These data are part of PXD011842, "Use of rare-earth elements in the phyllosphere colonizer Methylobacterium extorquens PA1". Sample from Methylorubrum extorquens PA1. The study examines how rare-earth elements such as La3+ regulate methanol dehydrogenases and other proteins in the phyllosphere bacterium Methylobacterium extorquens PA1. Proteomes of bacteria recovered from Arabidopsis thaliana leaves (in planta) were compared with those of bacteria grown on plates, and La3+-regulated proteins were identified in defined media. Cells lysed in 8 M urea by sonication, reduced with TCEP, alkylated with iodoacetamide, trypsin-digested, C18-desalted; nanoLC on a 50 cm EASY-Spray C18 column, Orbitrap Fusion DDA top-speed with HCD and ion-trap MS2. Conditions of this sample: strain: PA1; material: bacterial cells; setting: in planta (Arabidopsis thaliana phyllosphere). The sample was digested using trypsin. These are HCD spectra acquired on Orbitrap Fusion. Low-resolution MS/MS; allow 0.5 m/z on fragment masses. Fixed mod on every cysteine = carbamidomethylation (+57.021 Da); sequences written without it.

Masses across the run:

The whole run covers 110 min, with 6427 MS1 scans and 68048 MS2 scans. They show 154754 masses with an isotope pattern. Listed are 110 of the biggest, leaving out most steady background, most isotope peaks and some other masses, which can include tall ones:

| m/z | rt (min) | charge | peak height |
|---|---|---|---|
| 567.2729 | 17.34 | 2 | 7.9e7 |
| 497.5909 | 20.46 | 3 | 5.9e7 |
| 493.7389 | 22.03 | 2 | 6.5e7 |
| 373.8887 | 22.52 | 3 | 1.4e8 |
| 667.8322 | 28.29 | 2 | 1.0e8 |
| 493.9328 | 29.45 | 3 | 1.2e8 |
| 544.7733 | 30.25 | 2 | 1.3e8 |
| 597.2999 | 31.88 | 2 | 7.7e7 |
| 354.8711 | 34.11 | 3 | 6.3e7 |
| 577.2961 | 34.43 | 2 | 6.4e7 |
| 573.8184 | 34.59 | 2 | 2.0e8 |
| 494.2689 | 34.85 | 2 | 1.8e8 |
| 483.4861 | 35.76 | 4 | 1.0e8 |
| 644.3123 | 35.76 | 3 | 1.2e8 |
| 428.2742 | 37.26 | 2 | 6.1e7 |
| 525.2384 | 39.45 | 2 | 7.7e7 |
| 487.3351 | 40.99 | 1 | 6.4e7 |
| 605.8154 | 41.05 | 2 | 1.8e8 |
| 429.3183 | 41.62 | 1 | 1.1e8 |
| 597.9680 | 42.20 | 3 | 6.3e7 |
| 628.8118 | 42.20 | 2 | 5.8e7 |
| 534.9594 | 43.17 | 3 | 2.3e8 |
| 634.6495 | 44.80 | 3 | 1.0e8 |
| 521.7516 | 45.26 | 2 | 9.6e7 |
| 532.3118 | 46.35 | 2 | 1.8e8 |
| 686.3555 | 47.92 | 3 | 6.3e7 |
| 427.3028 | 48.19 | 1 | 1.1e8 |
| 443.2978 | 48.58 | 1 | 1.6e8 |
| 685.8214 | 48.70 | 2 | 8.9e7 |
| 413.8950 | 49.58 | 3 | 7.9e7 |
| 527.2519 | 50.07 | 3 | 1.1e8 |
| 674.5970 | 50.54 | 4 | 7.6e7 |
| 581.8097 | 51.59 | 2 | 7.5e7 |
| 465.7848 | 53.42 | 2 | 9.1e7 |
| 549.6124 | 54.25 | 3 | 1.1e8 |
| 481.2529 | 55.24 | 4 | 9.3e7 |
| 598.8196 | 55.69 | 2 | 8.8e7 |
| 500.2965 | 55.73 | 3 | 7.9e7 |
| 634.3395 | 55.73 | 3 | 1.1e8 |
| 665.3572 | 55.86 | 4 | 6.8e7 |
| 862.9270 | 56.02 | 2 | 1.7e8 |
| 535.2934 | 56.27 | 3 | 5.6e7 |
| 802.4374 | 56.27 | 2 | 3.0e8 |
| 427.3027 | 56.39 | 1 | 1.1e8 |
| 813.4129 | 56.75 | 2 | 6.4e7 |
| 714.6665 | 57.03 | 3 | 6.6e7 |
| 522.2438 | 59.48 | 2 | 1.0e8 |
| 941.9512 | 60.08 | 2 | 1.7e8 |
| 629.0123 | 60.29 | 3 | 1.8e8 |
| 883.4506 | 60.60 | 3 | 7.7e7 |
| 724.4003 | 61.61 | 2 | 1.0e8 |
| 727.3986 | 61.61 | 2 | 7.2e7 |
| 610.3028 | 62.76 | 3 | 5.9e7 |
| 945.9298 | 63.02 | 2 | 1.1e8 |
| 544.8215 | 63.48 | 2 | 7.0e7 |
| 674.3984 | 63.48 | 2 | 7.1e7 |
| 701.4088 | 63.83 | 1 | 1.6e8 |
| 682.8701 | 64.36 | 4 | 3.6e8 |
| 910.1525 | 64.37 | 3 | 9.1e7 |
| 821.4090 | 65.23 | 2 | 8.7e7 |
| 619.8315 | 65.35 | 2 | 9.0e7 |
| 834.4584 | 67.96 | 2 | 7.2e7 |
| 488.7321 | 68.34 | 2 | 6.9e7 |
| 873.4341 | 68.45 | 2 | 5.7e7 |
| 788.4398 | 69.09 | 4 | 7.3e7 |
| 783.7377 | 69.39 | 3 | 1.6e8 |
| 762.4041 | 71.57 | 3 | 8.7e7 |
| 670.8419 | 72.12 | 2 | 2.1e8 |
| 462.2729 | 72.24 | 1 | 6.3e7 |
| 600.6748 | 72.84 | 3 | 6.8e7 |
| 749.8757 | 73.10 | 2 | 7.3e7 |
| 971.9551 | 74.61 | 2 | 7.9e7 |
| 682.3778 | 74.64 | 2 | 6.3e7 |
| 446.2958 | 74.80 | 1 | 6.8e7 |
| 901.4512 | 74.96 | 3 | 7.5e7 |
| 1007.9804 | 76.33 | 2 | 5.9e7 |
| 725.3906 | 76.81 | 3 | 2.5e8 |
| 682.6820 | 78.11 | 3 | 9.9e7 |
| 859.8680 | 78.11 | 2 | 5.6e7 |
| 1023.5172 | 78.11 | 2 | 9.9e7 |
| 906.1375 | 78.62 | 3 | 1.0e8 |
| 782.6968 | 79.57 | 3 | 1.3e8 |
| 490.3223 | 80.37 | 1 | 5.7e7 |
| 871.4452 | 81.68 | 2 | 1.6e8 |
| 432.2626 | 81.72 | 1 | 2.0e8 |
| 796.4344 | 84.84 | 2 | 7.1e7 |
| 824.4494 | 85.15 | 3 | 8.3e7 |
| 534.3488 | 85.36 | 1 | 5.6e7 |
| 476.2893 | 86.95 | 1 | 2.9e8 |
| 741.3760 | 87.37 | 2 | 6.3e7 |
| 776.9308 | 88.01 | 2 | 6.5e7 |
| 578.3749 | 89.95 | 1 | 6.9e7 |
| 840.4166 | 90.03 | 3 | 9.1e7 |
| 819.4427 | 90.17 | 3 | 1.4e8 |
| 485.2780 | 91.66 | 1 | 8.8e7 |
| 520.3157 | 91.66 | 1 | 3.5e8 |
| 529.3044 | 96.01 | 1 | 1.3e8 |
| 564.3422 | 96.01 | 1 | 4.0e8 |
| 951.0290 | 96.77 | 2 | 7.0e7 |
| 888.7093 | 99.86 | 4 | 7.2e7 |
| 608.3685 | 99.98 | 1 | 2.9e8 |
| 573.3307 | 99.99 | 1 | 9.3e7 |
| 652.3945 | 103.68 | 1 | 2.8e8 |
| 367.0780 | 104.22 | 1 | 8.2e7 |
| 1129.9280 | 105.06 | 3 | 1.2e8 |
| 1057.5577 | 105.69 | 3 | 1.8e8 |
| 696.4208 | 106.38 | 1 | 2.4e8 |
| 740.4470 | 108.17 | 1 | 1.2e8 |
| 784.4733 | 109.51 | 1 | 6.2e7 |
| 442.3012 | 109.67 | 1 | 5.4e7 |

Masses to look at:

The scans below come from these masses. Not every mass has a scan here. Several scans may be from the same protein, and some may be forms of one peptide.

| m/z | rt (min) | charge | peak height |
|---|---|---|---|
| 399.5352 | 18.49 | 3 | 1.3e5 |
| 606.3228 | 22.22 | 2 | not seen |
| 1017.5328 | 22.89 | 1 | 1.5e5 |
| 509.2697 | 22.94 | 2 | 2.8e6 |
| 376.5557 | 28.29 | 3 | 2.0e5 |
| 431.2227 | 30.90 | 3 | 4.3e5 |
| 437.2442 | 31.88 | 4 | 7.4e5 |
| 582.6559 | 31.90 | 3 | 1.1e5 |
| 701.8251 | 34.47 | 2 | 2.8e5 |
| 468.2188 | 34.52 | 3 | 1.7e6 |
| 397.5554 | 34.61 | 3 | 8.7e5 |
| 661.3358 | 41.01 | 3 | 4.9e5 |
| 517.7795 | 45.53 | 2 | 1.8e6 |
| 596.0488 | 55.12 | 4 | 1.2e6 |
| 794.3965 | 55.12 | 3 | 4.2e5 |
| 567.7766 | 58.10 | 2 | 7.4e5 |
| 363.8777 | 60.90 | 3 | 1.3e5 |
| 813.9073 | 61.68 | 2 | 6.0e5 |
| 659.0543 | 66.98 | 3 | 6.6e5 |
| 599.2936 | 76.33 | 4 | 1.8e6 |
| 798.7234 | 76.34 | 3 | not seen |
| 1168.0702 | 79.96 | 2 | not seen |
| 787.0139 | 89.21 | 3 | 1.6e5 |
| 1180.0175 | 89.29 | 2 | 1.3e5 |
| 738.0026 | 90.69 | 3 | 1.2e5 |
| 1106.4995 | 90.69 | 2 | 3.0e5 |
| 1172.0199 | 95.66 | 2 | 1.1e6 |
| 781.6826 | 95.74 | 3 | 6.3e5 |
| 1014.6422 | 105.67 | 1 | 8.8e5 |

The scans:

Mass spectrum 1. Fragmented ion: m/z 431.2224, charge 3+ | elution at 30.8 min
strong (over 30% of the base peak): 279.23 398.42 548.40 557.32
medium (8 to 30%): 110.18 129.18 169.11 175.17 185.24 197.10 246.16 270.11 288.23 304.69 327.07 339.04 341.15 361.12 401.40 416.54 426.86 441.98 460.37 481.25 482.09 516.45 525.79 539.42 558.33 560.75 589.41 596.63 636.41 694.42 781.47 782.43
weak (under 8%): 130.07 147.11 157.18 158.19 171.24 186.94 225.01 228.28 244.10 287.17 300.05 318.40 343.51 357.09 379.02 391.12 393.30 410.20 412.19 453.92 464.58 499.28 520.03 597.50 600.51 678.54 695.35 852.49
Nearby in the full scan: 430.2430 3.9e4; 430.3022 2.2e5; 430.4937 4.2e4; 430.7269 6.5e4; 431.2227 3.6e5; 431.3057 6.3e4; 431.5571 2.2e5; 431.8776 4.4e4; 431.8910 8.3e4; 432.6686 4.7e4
Candidates, best first:
1. VPGDAASHPVWR, probability 0.99
Peak identities: y1 at 175.17; y2 at 361.12; y3 at 460.37; y4 at 557.32; y4++ at 279.23; y5 at 694.42; y6 at 781.47; y7 at 852.49; y7++ at 426.86; y9++ at 520.03; y10++ at 548.40; y11+++ at 398.42; b2 at 197.10; y1-H2O at 157.18; a2 at 169.11; y10-H2O++ or y4-H2O at 539.42; imm. H at 110.18; y4 M+1 at 558.33; y5 M+1 at 695.35; y6 M+1 at 782.43

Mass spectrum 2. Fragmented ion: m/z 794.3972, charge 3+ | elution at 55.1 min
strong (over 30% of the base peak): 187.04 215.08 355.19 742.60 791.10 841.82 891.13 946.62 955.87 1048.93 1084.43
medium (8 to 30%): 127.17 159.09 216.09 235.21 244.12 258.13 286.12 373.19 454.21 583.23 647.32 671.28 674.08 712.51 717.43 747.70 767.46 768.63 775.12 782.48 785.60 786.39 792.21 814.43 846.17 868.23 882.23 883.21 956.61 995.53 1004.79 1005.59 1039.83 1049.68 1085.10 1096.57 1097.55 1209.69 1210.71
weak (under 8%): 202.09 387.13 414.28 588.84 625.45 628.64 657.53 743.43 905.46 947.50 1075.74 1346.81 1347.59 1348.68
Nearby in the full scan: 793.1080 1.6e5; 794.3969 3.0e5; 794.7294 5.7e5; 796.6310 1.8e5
Candidates, best first:
1. DVASVEVTPHHLTIDGTEAYAR, probability 0.99
Peak identities: y7 at 767.46; y9 at 995.53; y10 at 1096.57; y11 at 1209.69; y12 at 1346.81; y12++ at 674.08; y13++ at 742.60; y14++ at 791.10; y15++ at 841.82; y16++ at 891.13; y17++ at 955.87; y19++ at 1048.93; y20++ at 1084.43; b2 at 215.08; b3 at 286.12; b4 at 373.19; y17-H2O++ at 946.62; b4-H2O at 355.19; b5-H2O at 454.21; b6-H2O at 583.23; a2 at 187.04; a3 at 258.13; y10 M+1 at 1097.55; y11 M+1 at 1210.71

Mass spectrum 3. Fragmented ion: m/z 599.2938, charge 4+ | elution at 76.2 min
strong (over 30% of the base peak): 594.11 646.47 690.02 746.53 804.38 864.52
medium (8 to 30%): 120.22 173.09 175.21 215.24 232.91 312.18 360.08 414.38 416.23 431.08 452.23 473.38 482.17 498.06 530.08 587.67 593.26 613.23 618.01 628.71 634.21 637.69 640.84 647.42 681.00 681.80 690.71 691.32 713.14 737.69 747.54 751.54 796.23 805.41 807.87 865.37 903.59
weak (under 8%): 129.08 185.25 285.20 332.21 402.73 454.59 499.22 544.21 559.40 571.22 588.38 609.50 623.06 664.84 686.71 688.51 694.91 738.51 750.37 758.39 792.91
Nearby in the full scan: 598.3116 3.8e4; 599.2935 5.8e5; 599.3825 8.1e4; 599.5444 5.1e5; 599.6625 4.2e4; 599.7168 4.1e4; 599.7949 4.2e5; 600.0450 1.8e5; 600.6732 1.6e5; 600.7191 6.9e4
Candidates, best first:
1. MEAPFDLVLSGGTLVNHDGEHR, probability 0.99
Peak identities: y1 at 175.21; y2 at 312.18; y5 at 613.23; y6 at 750.37; y7 at 864.52; y11++ at 618.01; y12++ at 646.47; y13++ at 690.02; y14++ at 746.53; y15++ at 796.23; y19+++ at 688.51; b3 at 332.21; b6 at 691.32; b7 at 804.38; b8 at 903.59; y4 or y14+++ at 498.06; imm. F at 120.22; b7 M+1 at 805.41; y7 M+1 at 865.37

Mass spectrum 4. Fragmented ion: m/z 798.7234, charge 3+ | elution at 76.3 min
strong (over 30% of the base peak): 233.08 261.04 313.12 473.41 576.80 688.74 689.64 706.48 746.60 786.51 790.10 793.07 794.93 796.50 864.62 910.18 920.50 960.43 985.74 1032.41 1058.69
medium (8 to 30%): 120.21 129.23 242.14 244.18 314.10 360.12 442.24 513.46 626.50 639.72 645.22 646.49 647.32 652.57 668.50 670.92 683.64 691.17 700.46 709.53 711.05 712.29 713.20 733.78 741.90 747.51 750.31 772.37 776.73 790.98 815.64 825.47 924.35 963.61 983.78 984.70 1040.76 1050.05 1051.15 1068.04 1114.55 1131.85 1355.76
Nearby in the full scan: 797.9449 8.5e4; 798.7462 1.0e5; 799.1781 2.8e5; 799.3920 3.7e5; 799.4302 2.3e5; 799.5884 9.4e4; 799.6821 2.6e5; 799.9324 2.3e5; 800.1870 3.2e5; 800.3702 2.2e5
The same neutral mass as scan 3, in a different charge state and at about the same time. Recurring here: that scan's b6, y6, y7, y12++, y14++ and y19+++.
Candidates, best first:
1. MEAPFDLVLSGGTLVNHDGEHR, probability 0.99
Peak identities: y6 at 750.31; y7 at 864.62; y8 at 963.61; y12++ at 646.49; y14++ at 746.60; y17++ at 910.18; y18++ at 983.78; y19++ at 1032.41; y19+++ at 688.74; y20++ at 1068.04; b2 at 261.04; b6 at 691.17; a2 at 233.08; p-H2O+++ at 793.07; imm. F at 120.21

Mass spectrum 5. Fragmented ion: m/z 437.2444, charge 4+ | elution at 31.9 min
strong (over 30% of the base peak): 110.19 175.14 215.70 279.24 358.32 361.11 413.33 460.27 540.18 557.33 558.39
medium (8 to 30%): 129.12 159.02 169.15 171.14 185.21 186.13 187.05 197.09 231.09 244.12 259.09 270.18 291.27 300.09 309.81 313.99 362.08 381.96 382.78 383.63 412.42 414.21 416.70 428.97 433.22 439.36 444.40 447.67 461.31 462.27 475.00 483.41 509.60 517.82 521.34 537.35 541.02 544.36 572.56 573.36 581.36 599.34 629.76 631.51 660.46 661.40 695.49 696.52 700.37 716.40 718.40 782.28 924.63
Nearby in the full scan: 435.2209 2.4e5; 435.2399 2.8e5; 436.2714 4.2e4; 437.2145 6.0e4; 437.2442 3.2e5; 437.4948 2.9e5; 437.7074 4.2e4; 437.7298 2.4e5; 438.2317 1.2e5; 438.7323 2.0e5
Against scan 1, this peptide measures about 454.30 Da heavier. Shared peaks include that scan's y1, y2, y3, y4 and y4++.
Candidates, best first:
1. KGLRVPGDAASHPVWR, probability 0.98
Peak identities: y1 at 175.14; y2 at 361.11; y3 at 460.27; y4 at 557.33; y4++ at 279.24; y8++ at 462.27; y15+++ at 540.18; b2 at 186.13; b8++ at 412.42; b9++ at 447.67; b2-NH3 at 169.15; b5-NH3 at 537.35; b11-H2O++ at 517.82; b10++ or y13+++ at 483.41; imm. H at 110.19; imm. W at 159.02; y3 M+1 at 461.31

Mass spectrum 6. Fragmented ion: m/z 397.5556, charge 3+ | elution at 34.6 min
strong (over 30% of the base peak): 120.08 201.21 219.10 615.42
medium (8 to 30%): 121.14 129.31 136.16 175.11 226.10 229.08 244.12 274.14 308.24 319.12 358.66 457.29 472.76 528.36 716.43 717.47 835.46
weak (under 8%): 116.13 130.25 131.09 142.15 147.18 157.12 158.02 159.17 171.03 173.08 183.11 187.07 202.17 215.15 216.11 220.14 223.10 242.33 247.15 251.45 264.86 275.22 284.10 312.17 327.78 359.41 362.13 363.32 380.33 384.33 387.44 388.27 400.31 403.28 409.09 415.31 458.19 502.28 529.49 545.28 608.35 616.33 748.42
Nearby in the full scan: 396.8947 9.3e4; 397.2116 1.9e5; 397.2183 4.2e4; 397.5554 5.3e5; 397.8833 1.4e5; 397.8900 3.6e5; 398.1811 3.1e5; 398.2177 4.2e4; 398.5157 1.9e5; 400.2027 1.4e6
Candidates, best first:
1. FVDLTSAGPKR, probability 0.99
Peak identities: y1 at 175.11; y3 at 400.31; y4 at 457.29; y5 at 528.36; y5++ at 264.86; y6 at 615.42; y6++ at 308.24; y7 at 716.43; y8++ at 415.31; y9++ at 472.76; b2 at 247.15; b3 at 362.13; y1-H2O at 157.12; a2 at 219.10; b2-H2O or y4++ at 229.08; y7++ or b7-H2O++ at 358.66; imm. F at 120.08; y4 M+1 at 458.19; y5 M+1 at 529.49; y6 M+1 at 616.33; y7 M+1 at 717.47

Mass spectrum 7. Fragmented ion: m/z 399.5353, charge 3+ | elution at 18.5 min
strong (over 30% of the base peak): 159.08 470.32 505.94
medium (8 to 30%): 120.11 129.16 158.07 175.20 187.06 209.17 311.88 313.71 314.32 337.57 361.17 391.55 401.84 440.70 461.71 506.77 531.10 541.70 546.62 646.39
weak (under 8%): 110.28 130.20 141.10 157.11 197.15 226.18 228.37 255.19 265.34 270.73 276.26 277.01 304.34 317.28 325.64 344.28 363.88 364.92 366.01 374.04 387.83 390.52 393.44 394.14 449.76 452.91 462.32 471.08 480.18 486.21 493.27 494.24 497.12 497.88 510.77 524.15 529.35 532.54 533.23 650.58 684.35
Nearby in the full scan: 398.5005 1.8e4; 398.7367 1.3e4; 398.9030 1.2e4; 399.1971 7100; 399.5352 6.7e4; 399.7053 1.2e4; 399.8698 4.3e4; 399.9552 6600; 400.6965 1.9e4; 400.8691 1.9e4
Candidates, best first:
1. DAAHRDGIWR, probability 0.99
Peak identities: y1 at 175.20; y2 at 361.17; y4 at 531.10; y5 at 646.39; y6++ at 401.84; y7++ at 470.32; y8++ at 505.94; y8+++ at 337.57; y9++ at 541.70; b2 at 187.06; y1-NH3 at 158.07; imm. W at 159.08

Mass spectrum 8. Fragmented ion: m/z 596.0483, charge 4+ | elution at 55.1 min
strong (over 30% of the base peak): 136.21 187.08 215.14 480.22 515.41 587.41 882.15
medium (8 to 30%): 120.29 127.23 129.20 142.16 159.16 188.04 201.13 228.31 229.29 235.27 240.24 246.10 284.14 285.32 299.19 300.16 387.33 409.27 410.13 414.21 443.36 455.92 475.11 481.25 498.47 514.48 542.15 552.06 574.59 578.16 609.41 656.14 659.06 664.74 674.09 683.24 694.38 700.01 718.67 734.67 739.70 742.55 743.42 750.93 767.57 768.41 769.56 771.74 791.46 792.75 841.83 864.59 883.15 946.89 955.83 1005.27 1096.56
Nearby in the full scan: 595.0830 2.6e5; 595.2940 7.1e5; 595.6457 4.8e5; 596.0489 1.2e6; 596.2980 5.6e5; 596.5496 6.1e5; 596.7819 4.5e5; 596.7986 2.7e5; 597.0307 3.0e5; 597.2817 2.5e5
The same neutral mass as scan 2, in a different charge state and at about the same time. The peaks in common include scan 2's b2, y10, y12++, y13++, y15++ and y17++.
Candidates, best first:
1. DVASVEVTPHHLTIDGTEAYAR, probability 0.99
Peak identities: y2 at 246.10; y3 at 409.27; y4 at 480.22; y5 at 609.41; y9++ at 498.47; y10 at 1096.56; y12++ at 674.09; y13++ at 742.55; y15++ at 841.83; y17++ at 955.83; y18++ at 1005.27; b2 at 215.14; a2 at 187.08; y8 or y16-H2O++ at 882.15; imm. Y at 136.21; y3 M+1 at 410.13; y4 M+1 at 481.25

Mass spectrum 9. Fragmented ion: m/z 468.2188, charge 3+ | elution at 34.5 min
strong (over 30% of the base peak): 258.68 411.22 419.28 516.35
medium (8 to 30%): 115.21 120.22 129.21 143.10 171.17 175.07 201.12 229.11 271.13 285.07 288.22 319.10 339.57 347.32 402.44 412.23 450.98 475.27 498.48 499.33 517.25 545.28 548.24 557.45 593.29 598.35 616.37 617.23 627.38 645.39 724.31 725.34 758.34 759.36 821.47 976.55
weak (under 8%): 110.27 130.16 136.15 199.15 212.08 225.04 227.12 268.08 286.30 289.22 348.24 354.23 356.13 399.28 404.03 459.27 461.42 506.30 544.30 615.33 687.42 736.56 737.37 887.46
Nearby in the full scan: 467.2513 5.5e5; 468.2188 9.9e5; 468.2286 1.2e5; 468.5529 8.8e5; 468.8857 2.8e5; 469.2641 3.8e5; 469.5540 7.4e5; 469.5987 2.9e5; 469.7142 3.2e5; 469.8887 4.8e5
Candidates, best first:
1. AAFHSEDEPMLR, probability 0.99
Peak identities: y1 at 175.07; y2 at 288.22; y3 at 419.28; y4 at 516.35; y4++ at 258.68; y5 at 645.39; y8 at 976.55; y9++ at 557.45; b2 at 143.10; b7 at 758.34; b8 at 887.46; y5-H2O at 627.38; y9-H2O++ at 548.24; a2 at 115.21; a4 at 399.28; imm. F at 120.22; y4 M+1 at 517.25; b7 M+1 at 759.36

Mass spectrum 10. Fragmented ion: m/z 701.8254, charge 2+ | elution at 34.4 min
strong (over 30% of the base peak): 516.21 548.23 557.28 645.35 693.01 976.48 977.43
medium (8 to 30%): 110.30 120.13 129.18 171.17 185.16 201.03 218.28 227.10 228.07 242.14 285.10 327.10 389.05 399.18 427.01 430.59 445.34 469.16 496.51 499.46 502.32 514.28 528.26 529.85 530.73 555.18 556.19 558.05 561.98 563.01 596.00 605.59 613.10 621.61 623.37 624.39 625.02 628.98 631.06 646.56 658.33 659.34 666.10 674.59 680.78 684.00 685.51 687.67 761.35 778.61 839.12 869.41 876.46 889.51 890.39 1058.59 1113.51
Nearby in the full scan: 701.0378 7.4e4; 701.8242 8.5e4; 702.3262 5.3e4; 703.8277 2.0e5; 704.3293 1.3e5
Same neutral mass as scan 9, in a different charge state and at about the same time. Recurring here: scan 9's y4, y5, y8 and y9++.
Candidates, best first:
1. AAFHSEDEPMLR, probability 0.99
Peak identities: y4 at 516.21; y5 at 645.35; y7 at 889.51; y7++ at 445.34; y8 at 976.48; y9 at 1113.51; y9++ at 557.28; b5 at 514.28; y9-H2O++ at 548.23; b8-H2O at 869.41; a4 at 399.18; p-H2O++ at 693.01; imm. F at 120.13; y8 M+1 at 977.43

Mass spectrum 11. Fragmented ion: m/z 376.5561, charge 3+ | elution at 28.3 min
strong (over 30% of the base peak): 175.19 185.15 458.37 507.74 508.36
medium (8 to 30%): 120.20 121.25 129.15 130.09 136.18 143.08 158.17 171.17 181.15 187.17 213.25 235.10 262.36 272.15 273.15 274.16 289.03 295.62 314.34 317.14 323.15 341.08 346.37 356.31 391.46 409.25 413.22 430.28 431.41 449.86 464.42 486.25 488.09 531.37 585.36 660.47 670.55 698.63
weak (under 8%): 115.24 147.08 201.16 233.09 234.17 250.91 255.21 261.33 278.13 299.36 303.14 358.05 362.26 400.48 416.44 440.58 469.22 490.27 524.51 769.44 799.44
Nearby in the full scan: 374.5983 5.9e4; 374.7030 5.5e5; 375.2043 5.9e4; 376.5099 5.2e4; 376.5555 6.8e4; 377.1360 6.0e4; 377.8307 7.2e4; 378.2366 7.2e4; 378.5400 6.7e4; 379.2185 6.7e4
Candidates, best first:
1. IVVRDDIAAR, probability 0.99
Peak identities: y1 at 175.19; y3 at 317.14; y4 at 430.28; y6 at 660.47; y8++ at 458.37; y9++ at 507.74; b2 at 213.25; y1-NH3 at 158.17; y7-NH3 at 799.44; a2 at 185.15; y4 M+1 at 431.41

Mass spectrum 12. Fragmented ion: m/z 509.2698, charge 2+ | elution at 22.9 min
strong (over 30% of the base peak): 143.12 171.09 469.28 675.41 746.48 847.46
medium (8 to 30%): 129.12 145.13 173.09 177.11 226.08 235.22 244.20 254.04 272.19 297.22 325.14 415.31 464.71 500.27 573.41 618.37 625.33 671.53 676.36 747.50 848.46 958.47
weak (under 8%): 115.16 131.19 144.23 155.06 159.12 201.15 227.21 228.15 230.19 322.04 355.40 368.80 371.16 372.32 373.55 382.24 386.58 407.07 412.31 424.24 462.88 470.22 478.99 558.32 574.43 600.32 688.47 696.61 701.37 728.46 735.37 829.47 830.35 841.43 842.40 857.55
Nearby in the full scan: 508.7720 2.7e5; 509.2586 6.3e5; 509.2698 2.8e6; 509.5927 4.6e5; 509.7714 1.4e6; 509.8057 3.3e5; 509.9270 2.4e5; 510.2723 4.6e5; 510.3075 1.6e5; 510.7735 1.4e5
Candidates, best first:
1. AVTAGGRDLTG, probability 0.99
Peak identities: y2 at 177.11; y6 at 618.37; y7 at 675.41; y8 at 746.48; y9 at 847.46; y9++ at 424.24; b2 at 171.09; b3 at 272.19; b9 at 841.43; y2-H2O at 159.12; y6-H2O at 600.32; y9-H2O at 829.47; y9-NH3 at 830.35; y9-H2O++ at 415.31; b3-H2O at 254.04; b4-H2O at 325.14; b5-H2O at 382.24; a2 at 143.12; a3 at 244.20; p-H2O++ at 500.27; y7 M+1 at 676.36; y8 M+1 at 747.50; b9 M+1 at 842.40; y9 M+1 at 848.46

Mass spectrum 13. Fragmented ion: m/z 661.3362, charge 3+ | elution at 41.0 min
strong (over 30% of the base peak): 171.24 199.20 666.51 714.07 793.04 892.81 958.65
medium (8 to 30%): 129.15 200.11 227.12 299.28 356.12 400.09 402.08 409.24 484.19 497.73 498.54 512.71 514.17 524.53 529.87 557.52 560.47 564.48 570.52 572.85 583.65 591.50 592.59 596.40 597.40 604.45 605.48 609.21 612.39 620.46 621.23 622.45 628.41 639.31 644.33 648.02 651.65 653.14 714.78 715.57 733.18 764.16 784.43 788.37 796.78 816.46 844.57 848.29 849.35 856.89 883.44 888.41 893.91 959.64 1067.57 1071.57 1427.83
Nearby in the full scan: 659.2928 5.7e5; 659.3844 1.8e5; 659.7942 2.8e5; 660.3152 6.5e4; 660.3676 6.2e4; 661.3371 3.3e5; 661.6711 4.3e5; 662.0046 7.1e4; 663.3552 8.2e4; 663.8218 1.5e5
Candidates, best first:
1. VVAQGTPEEIAASTASHTGR, probability 0.99
Peak identities: y6 at 628.41; y8 at 816.46; y10 at 958.65; y11 at 1071.57; y14++ at 714.07; y16++ at 793.04; y17++ at 856.89; y18++ at 892.81; b2 at 199.20; b10++ at 512.71; a2 at 171.24; y18-H2O++ or a9 at 883.44; y10 M+1 at 959.64

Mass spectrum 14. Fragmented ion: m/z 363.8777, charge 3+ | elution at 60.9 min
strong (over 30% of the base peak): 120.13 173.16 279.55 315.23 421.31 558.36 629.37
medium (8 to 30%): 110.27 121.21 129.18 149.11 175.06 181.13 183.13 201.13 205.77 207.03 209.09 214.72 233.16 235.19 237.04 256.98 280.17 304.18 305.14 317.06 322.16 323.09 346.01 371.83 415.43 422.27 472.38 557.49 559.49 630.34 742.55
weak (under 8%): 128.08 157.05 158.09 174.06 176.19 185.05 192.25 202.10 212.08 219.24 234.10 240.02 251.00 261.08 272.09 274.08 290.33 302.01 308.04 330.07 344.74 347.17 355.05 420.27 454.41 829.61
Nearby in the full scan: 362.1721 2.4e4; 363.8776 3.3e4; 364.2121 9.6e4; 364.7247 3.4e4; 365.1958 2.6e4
Candidates, best first:
1. LFSLAHVFR, probability 0.99
Peak identities: y1 at 175.06; y2 at 322.16; y3 at 421.31; y4 at 558.36; y4++ at 279.55; y5 at 629.37; y5++ at 315.23; y6 at 742.55; y6++ at 371.83; y7 at 829.61; y7++ at 415.43; b2 at 261.08; y2-H2O at 304.18; a2 at 233.16; imm. F at 120.13; y3 M+1 at 422.27; y4 M+1 at 559.49; y5 M+1 at 630.34

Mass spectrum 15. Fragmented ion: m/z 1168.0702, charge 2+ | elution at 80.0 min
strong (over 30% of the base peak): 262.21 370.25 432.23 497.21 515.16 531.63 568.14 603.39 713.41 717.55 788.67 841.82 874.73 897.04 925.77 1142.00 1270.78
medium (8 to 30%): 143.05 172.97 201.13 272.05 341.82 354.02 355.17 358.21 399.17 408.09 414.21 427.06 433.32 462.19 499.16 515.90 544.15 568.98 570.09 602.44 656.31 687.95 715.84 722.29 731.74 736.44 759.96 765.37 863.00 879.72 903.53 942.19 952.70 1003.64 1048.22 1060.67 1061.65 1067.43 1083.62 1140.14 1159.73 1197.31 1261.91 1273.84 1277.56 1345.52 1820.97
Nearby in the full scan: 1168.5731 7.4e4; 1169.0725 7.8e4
Candidates, best first:
1. TAAEAAGSGDFSPLWSGQAVGLSR, probability 0.90
Peak identities: y2 at 262.21; y4 at 432.23; y5 at 531.63; y6 at 602.44; y9 at 874.73; y10 at 1060.67; y12 at 1270.78; y18 at 1820.97; b2 at 172.97; b6 at 515.16; y3-NH3 at 358.21; y4-H2O at 414.21; b4-H2O at 355.17; b6-H2O at 497.21; y4 M+1 at 433.32; y10 M+1 at 1061.65

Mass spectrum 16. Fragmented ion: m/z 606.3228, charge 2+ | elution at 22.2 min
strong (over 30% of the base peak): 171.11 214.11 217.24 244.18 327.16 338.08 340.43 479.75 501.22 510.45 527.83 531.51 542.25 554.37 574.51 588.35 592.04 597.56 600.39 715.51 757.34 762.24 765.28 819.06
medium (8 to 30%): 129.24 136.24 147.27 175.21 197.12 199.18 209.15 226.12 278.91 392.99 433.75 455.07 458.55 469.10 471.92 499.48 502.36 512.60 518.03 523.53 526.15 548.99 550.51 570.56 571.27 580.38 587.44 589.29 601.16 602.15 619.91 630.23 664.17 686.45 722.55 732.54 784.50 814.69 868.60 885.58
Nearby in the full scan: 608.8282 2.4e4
Candidates, best first:
1. VNLQAGQPEQK, probability 0.99
Peak identities: y1 at 147.27; y4 at 501.22; y6 at 686.45; y7 at 757.34; y8 at 885.58; b2 at 214.11; b3 at 327.16; b4 at 455.07; b5 at 526.15; b2-NH3 at 197.12; p-H2O++ at 597.56; y4 M+1 at 502.36

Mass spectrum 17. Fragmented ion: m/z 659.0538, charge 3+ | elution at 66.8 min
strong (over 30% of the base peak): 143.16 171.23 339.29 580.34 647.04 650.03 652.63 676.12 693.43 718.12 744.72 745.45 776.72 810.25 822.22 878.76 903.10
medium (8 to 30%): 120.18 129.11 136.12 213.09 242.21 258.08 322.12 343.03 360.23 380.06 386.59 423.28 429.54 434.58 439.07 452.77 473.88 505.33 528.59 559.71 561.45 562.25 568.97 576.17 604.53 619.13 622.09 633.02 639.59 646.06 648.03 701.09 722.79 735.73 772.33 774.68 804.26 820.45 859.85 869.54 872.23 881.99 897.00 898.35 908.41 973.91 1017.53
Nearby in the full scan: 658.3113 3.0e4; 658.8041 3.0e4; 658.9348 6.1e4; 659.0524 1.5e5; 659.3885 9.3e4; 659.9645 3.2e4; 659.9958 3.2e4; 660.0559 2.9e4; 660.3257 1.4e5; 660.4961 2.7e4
Candidates, best first:
1. AVSVALGLGIAAAAAQPRPNK, probability 0.90
Peak identities: y12++ at 604.53; y13++ at 633.02; y15++ at 718.12; y16++ at 774.68; y18++ at 859.85; y19++ at 903.10; b2 at 171.23; b3 at 258.08; b15++ at 619.13; y1-H2O at 129.11; b4-H2O at 339.29; b7-H2O at 580.34; b8-H2O at 693.43; a2 at 143.16; y17++ or y7 at 810.25

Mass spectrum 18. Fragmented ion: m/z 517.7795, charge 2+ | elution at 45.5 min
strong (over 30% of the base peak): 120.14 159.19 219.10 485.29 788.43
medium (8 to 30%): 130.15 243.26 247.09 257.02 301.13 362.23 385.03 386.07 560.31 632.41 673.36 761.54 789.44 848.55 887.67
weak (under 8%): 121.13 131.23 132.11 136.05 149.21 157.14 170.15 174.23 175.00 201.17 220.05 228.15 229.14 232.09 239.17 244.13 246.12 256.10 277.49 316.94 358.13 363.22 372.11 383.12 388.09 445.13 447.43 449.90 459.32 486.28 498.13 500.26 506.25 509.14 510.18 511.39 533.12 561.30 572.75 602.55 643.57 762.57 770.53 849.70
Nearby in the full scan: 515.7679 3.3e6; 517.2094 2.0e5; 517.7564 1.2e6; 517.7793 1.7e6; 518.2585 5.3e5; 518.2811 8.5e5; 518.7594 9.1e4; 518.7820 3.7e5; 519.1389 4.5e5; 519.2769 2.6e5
Relative to scan 6, this peptide measures about 156.10 Da lighter. Shared peaks include scan 6's b2 and b3. Shifted by that mass: that scan's y3 to 244.13 (y2 here), y4 to 301.13 (y3 here), y6 to 459.32 (y5 here), y7 to 560.31 (y6 here).
Candidates, best first:
1. FVDLTSAGPK, probability 0.99
Peak identities: y2 at 244.13; y3 at 301.13; y5 at 459.32; y6 at 560.31; y7 at 673.36; y8 at 788.43; y9 at 887.67; b2 at 247.09; b3 at 362.23; y1-NH3 at 130.15; b2-H2O at 229.14; a2 at 219.10; b3 M+1 at 363.22; y6 M+1 at 561.30; y8 M+1 at 789.44

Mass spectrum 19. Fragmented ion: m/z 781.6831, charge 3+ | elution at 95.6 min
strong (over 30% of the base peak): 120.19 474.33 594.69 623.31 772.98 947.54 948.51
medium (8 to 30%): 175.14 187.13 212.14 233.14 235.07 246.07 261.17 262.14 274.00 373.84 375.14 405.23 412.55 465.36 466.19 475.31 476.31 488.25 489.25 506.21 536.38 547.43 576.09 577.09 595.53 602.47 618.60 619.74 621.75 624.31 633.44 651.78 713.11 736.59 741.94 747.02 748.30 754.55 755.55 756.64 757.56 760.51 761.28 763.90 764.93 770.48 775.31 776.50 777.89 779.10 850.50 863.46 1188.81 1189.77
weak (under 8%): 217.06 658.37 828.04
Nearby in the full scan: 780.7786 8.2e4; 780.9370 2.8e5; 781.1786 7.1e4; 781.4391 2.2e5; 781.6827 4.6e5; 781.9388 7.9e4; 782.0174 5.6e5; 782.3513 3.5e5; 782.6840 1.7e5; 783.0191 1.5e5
Candidates, best first:
1. MNEMIEDIFSGEPNLSMTER, probability 0.99
Peak identities: y1 at 175.14; y3 at 405.23; y4 at 536.38; y5 at 623.31; y6 at 736.59; y7 at 850.50; y8 at 947.54; y8++ at 474.33; b2 at 246.07; b3 at 375.14; b4 at 506.21; b6 at 748.30; b7 at 863.46; b4-H2O at 488.25; imm. F at 120.19; y5 M+1 at 624.31; y8 M+1 at 948.51

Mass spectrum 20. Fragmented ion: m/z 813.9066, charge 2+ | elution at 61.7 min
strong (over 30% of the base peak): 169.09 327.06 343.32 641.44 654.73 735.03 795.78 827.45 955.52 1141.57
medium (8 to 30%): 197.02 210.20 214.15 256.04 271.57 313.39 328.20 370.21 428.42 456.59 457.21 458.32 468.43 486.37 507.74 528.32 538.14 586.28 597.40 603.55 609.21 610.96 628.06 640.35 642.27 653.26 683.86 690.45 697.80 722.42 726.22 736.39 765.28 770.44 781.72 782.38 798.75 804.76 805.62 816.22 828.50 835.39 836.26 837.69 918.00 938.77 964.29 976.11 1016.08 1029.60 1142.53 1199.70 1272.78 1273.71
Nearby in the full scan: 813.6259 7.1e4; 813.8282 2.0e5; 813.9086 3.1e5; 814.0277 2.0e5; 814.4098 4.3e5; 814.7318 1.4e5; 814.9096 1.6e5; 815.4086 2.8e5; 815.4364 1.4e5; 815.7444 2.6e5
Candidates, best first:
1. GTPVMWQGELANPAR, probability 0.99
Peak identities: y3 at 343.32; y4 at 457.21; y5 at 528.32; y6 at 641.44; y7 at 770.44; y8 at 827.45; y9 at 955.52; y10 at 1141.57; y11 at 1272.78; y13++ at 735.03; b3 at 256.04; b5 at 486.37; b7-H2O at 782.38; y8 M+1 at 828.50; y10 M+1 at 1142.53; y11 M+1 at 1273.71

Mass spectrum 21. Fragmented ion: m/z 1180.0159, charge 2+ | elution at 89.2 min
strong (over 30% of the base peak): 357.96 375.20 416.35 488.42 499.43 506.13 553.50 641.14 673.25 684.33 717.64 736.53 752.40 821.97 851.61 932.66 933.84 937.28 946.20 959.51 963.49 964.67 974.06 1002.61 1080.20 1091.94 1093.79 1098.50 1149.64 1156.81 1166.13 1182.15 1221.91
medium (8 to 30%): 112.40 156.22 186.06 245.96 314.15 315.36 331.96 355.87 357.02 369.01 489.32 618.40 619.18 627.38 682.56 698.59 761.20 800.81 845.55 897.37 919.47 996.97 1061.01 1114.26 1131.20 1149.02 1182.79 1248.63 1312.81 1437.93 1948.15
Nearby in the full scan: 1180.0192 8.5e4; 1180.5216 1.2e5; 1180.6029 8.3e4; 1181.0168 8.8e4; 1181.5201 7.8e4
Compared with scan 19, the neutral mass is about 15.99 Da heavier. Recurring here: scan 19's b2, b3 and b4. Shifted by that mass: scan 19's y6 to 752.40, y8 to 963.49.
Candidates, best first:
1. MNEMIEDIFSGEPNLSM[Oxidation]TER, probability 0.90
Peak identities: y6 at 752.40; y8 at 963.49; y10 at 1149.64; b2 at 245.96; b3 at 375.20; b4 at 506.13; b5 at 619.18; b7-H2O at 845.55; b8-NH3 at 959.51; y8 M+1 at 964.67

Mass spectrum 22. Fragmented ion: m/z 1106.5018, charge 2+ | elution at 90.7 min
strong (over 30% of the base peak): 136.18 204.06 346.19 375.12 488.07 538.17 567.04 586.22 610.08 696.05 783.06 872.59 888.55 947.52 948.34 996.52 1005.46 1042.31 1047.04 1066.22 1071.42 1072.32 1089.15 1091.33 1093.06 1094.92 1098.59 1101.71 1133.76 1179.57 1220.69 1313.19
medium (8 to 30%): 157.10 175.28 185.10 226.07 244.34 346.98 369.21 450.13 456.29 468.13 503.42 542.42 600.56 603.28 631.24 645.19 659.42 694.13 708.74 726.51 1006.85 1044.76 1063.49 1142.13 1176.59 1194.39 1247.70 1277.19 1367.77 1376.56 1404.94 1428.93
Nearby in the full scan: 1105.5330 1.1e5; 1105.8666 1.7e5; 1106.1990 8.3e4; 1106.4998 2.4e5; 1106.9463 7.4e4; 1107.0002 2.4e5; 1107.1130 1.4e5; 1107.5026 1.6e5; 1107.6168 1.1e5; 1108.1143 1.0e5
Against scan 19, this peptide measures about 131.04 Da lighter. The peaks in common include scan 19's y1 and y8. Moved by the same mass: scan 19's b3 to 244.34 (b2 here), b4 to 375.12 (b3 here).
Candidates, best first:
1. NEMIEDIFSGEPNLSMTER, probability 0.90
Peak identities: y1 at 175.28; y8 at 947.52; y10 at 1133.76; y11 at 1220.69; y12 at 1367.77; b2 at 244.34; b3 at 375.12; b4 at 488.07; y1-H2O at 157.10; b2-H2O at 226.07; b11-H2O at 1247.70; y8 M+1 at 948.34

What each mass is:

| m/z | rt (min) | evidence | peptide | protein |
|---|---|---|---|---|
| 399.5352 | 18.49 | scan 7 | DAAHRDGIWR | Dihydroorotase (A0A1S1NWN6) |
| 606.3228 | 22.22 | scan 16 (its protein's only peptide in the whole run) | VNLQAGQPEQK | RND efflux transporter, MFP subunit (A0A2N9AW90) (rests on one peptide) |
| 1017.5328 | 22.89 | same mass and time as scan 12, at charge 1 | AVTAGGRDLTG | DUF2892 domain-containing protein (A0A1P8QX53) |
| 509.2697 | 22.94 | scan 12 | AVTAGGRDLTG | DUF2892 domain-containing protein (A0A1P8QX53) |
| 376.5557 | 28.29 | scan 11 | IVVRDDIAAR | uvrA |
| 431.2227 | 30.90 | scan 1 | VPGDAASHPVWR | Dihydroorotase (A0A1S1NWN6) |
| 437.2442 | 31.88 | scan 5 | KGLRVPGDAASHPVWR | Dihydroorotase (A0A1S1NWN6) |
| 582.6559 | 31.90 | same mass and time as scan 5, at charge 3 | KGLRVPGDAASHPVWR | Dihydroorotase (A0A1S1NWN6) |
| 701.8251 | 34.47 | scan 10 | AAFHSEDEPMLR | Dihydroorotase (A0A1S1NWN6) |
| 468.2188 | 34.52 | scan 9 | AAFHSEDEPMLR | Dihydroorotase (A0A1S1NWN6) |
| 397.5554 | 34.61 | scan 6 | FVDLTSAGPKR | Dihydroorotase (A0A1S1NWN6) |
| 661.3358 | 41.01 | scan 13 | VVAQGTPEEIAASTASHTGR | uvrA |
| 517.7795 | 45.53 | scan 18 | FVDLTSAGPK | Dihydroorotase (A0A1S1NWN6) |
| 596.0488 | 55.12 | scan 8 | DVASVEVTPHHLTIDGTEAYAR | Dihydroorotase (A0A1S1NWN6) |
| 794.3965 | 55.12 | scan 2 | DVASVEVTPHHLTIDGTEAYAR | Dihydroorotase (A0A1S1NWN6) |
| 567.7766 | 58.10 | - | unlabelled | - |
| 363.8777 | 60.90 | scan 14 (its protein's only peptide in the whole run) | LFSLAHVFR | EF-P lysine aminoacylase GenX (A0A1S1P1V8) (rests on one peptide) |
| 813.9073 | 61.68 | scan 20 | GTPVMWQGELANPAR | Dihydroorotase (A0A1S1NWN6) |
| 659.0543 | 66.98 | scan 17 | AVSVALGLGIAAAAAQPRPNK | DUF2892 domain-containing protein (A0A1P8QX53) |
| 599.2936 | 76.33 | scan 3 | MEAPFDLVLSGGTLVNHDGEHR | Dihydroorotase (A0A1S1NWN6) |
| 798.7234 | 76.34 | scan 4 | MEAPFDLVLSGGTLVNHDGEHR | Dihydroorotase (A0A1S1NWN6) |
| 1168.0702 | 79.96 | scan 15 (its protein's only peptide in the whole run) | TAAEAAGSGDFSPLWSGQAVGLSR | Nitronate monooxygenase (A0AAX3WEA6) (rests on one peptide) |
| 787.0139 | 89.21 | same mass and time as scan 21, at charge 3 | MNEMIEDIFSGEPNLSM[Oxidation]TER | DUF2892 domain-containing protein (A0A1P8QX53) |
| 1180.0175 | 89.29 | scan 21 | MNEMIEDIFSGEPNLSM[Oxidation]TER | DUF2892 domain-containing protein (A0A1P8QX53) |
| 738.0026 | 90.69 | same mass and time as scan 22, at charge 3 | NEMIEDIFSGEPNLSMTER | DUF2892 domain-containing protein (A0A1P8QX53) |
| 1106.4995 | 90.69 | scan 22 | NEMIEDIFSGEPNLSMTER | DUF2892 domain-containing protein (A0A1P8QX53) |
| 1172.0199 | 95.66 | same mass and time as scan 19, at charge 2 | MNEMIEDIFSGEPNLSMTER | DUF2892 domain-containing protein (A0A1P8QX53) |
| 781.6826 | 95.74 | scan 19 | MNEMIEDIFSGEPNLSMTER | DUF2892 domain-containing protein (A0A1P8QX53) |
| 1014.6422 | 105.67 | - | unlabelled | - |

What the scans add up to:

- Scans 1, 2, 3, 4, 5, 6, 7, 8, 9, 10, 18 and 20: 9 peptides of Dihydroorotase (BK022_21400, A0A1S1NWN6, Methylorubrum extorquens). These scans cover residues 1-22, 178-189, 192-207, 249-270, 283-292, 349-359 and 418-432 of its 445 residues.
- Scans 11 and 13: 2 peptides of UvrABC system protein A (uvrA, B7L1B3, Methylorubrum extorquens). These scans cover residues 247-256 and 958-977 of its 1025 residues.
- Scans 12, 17, 19, 21 and 22: 4 peptides of DUF2892 domain-containing protein (KEC54_22630, A0A1P8QX53, Methylorubrum extorquens). These scans cover residues 1-41 and 67-77 of its 77 residues.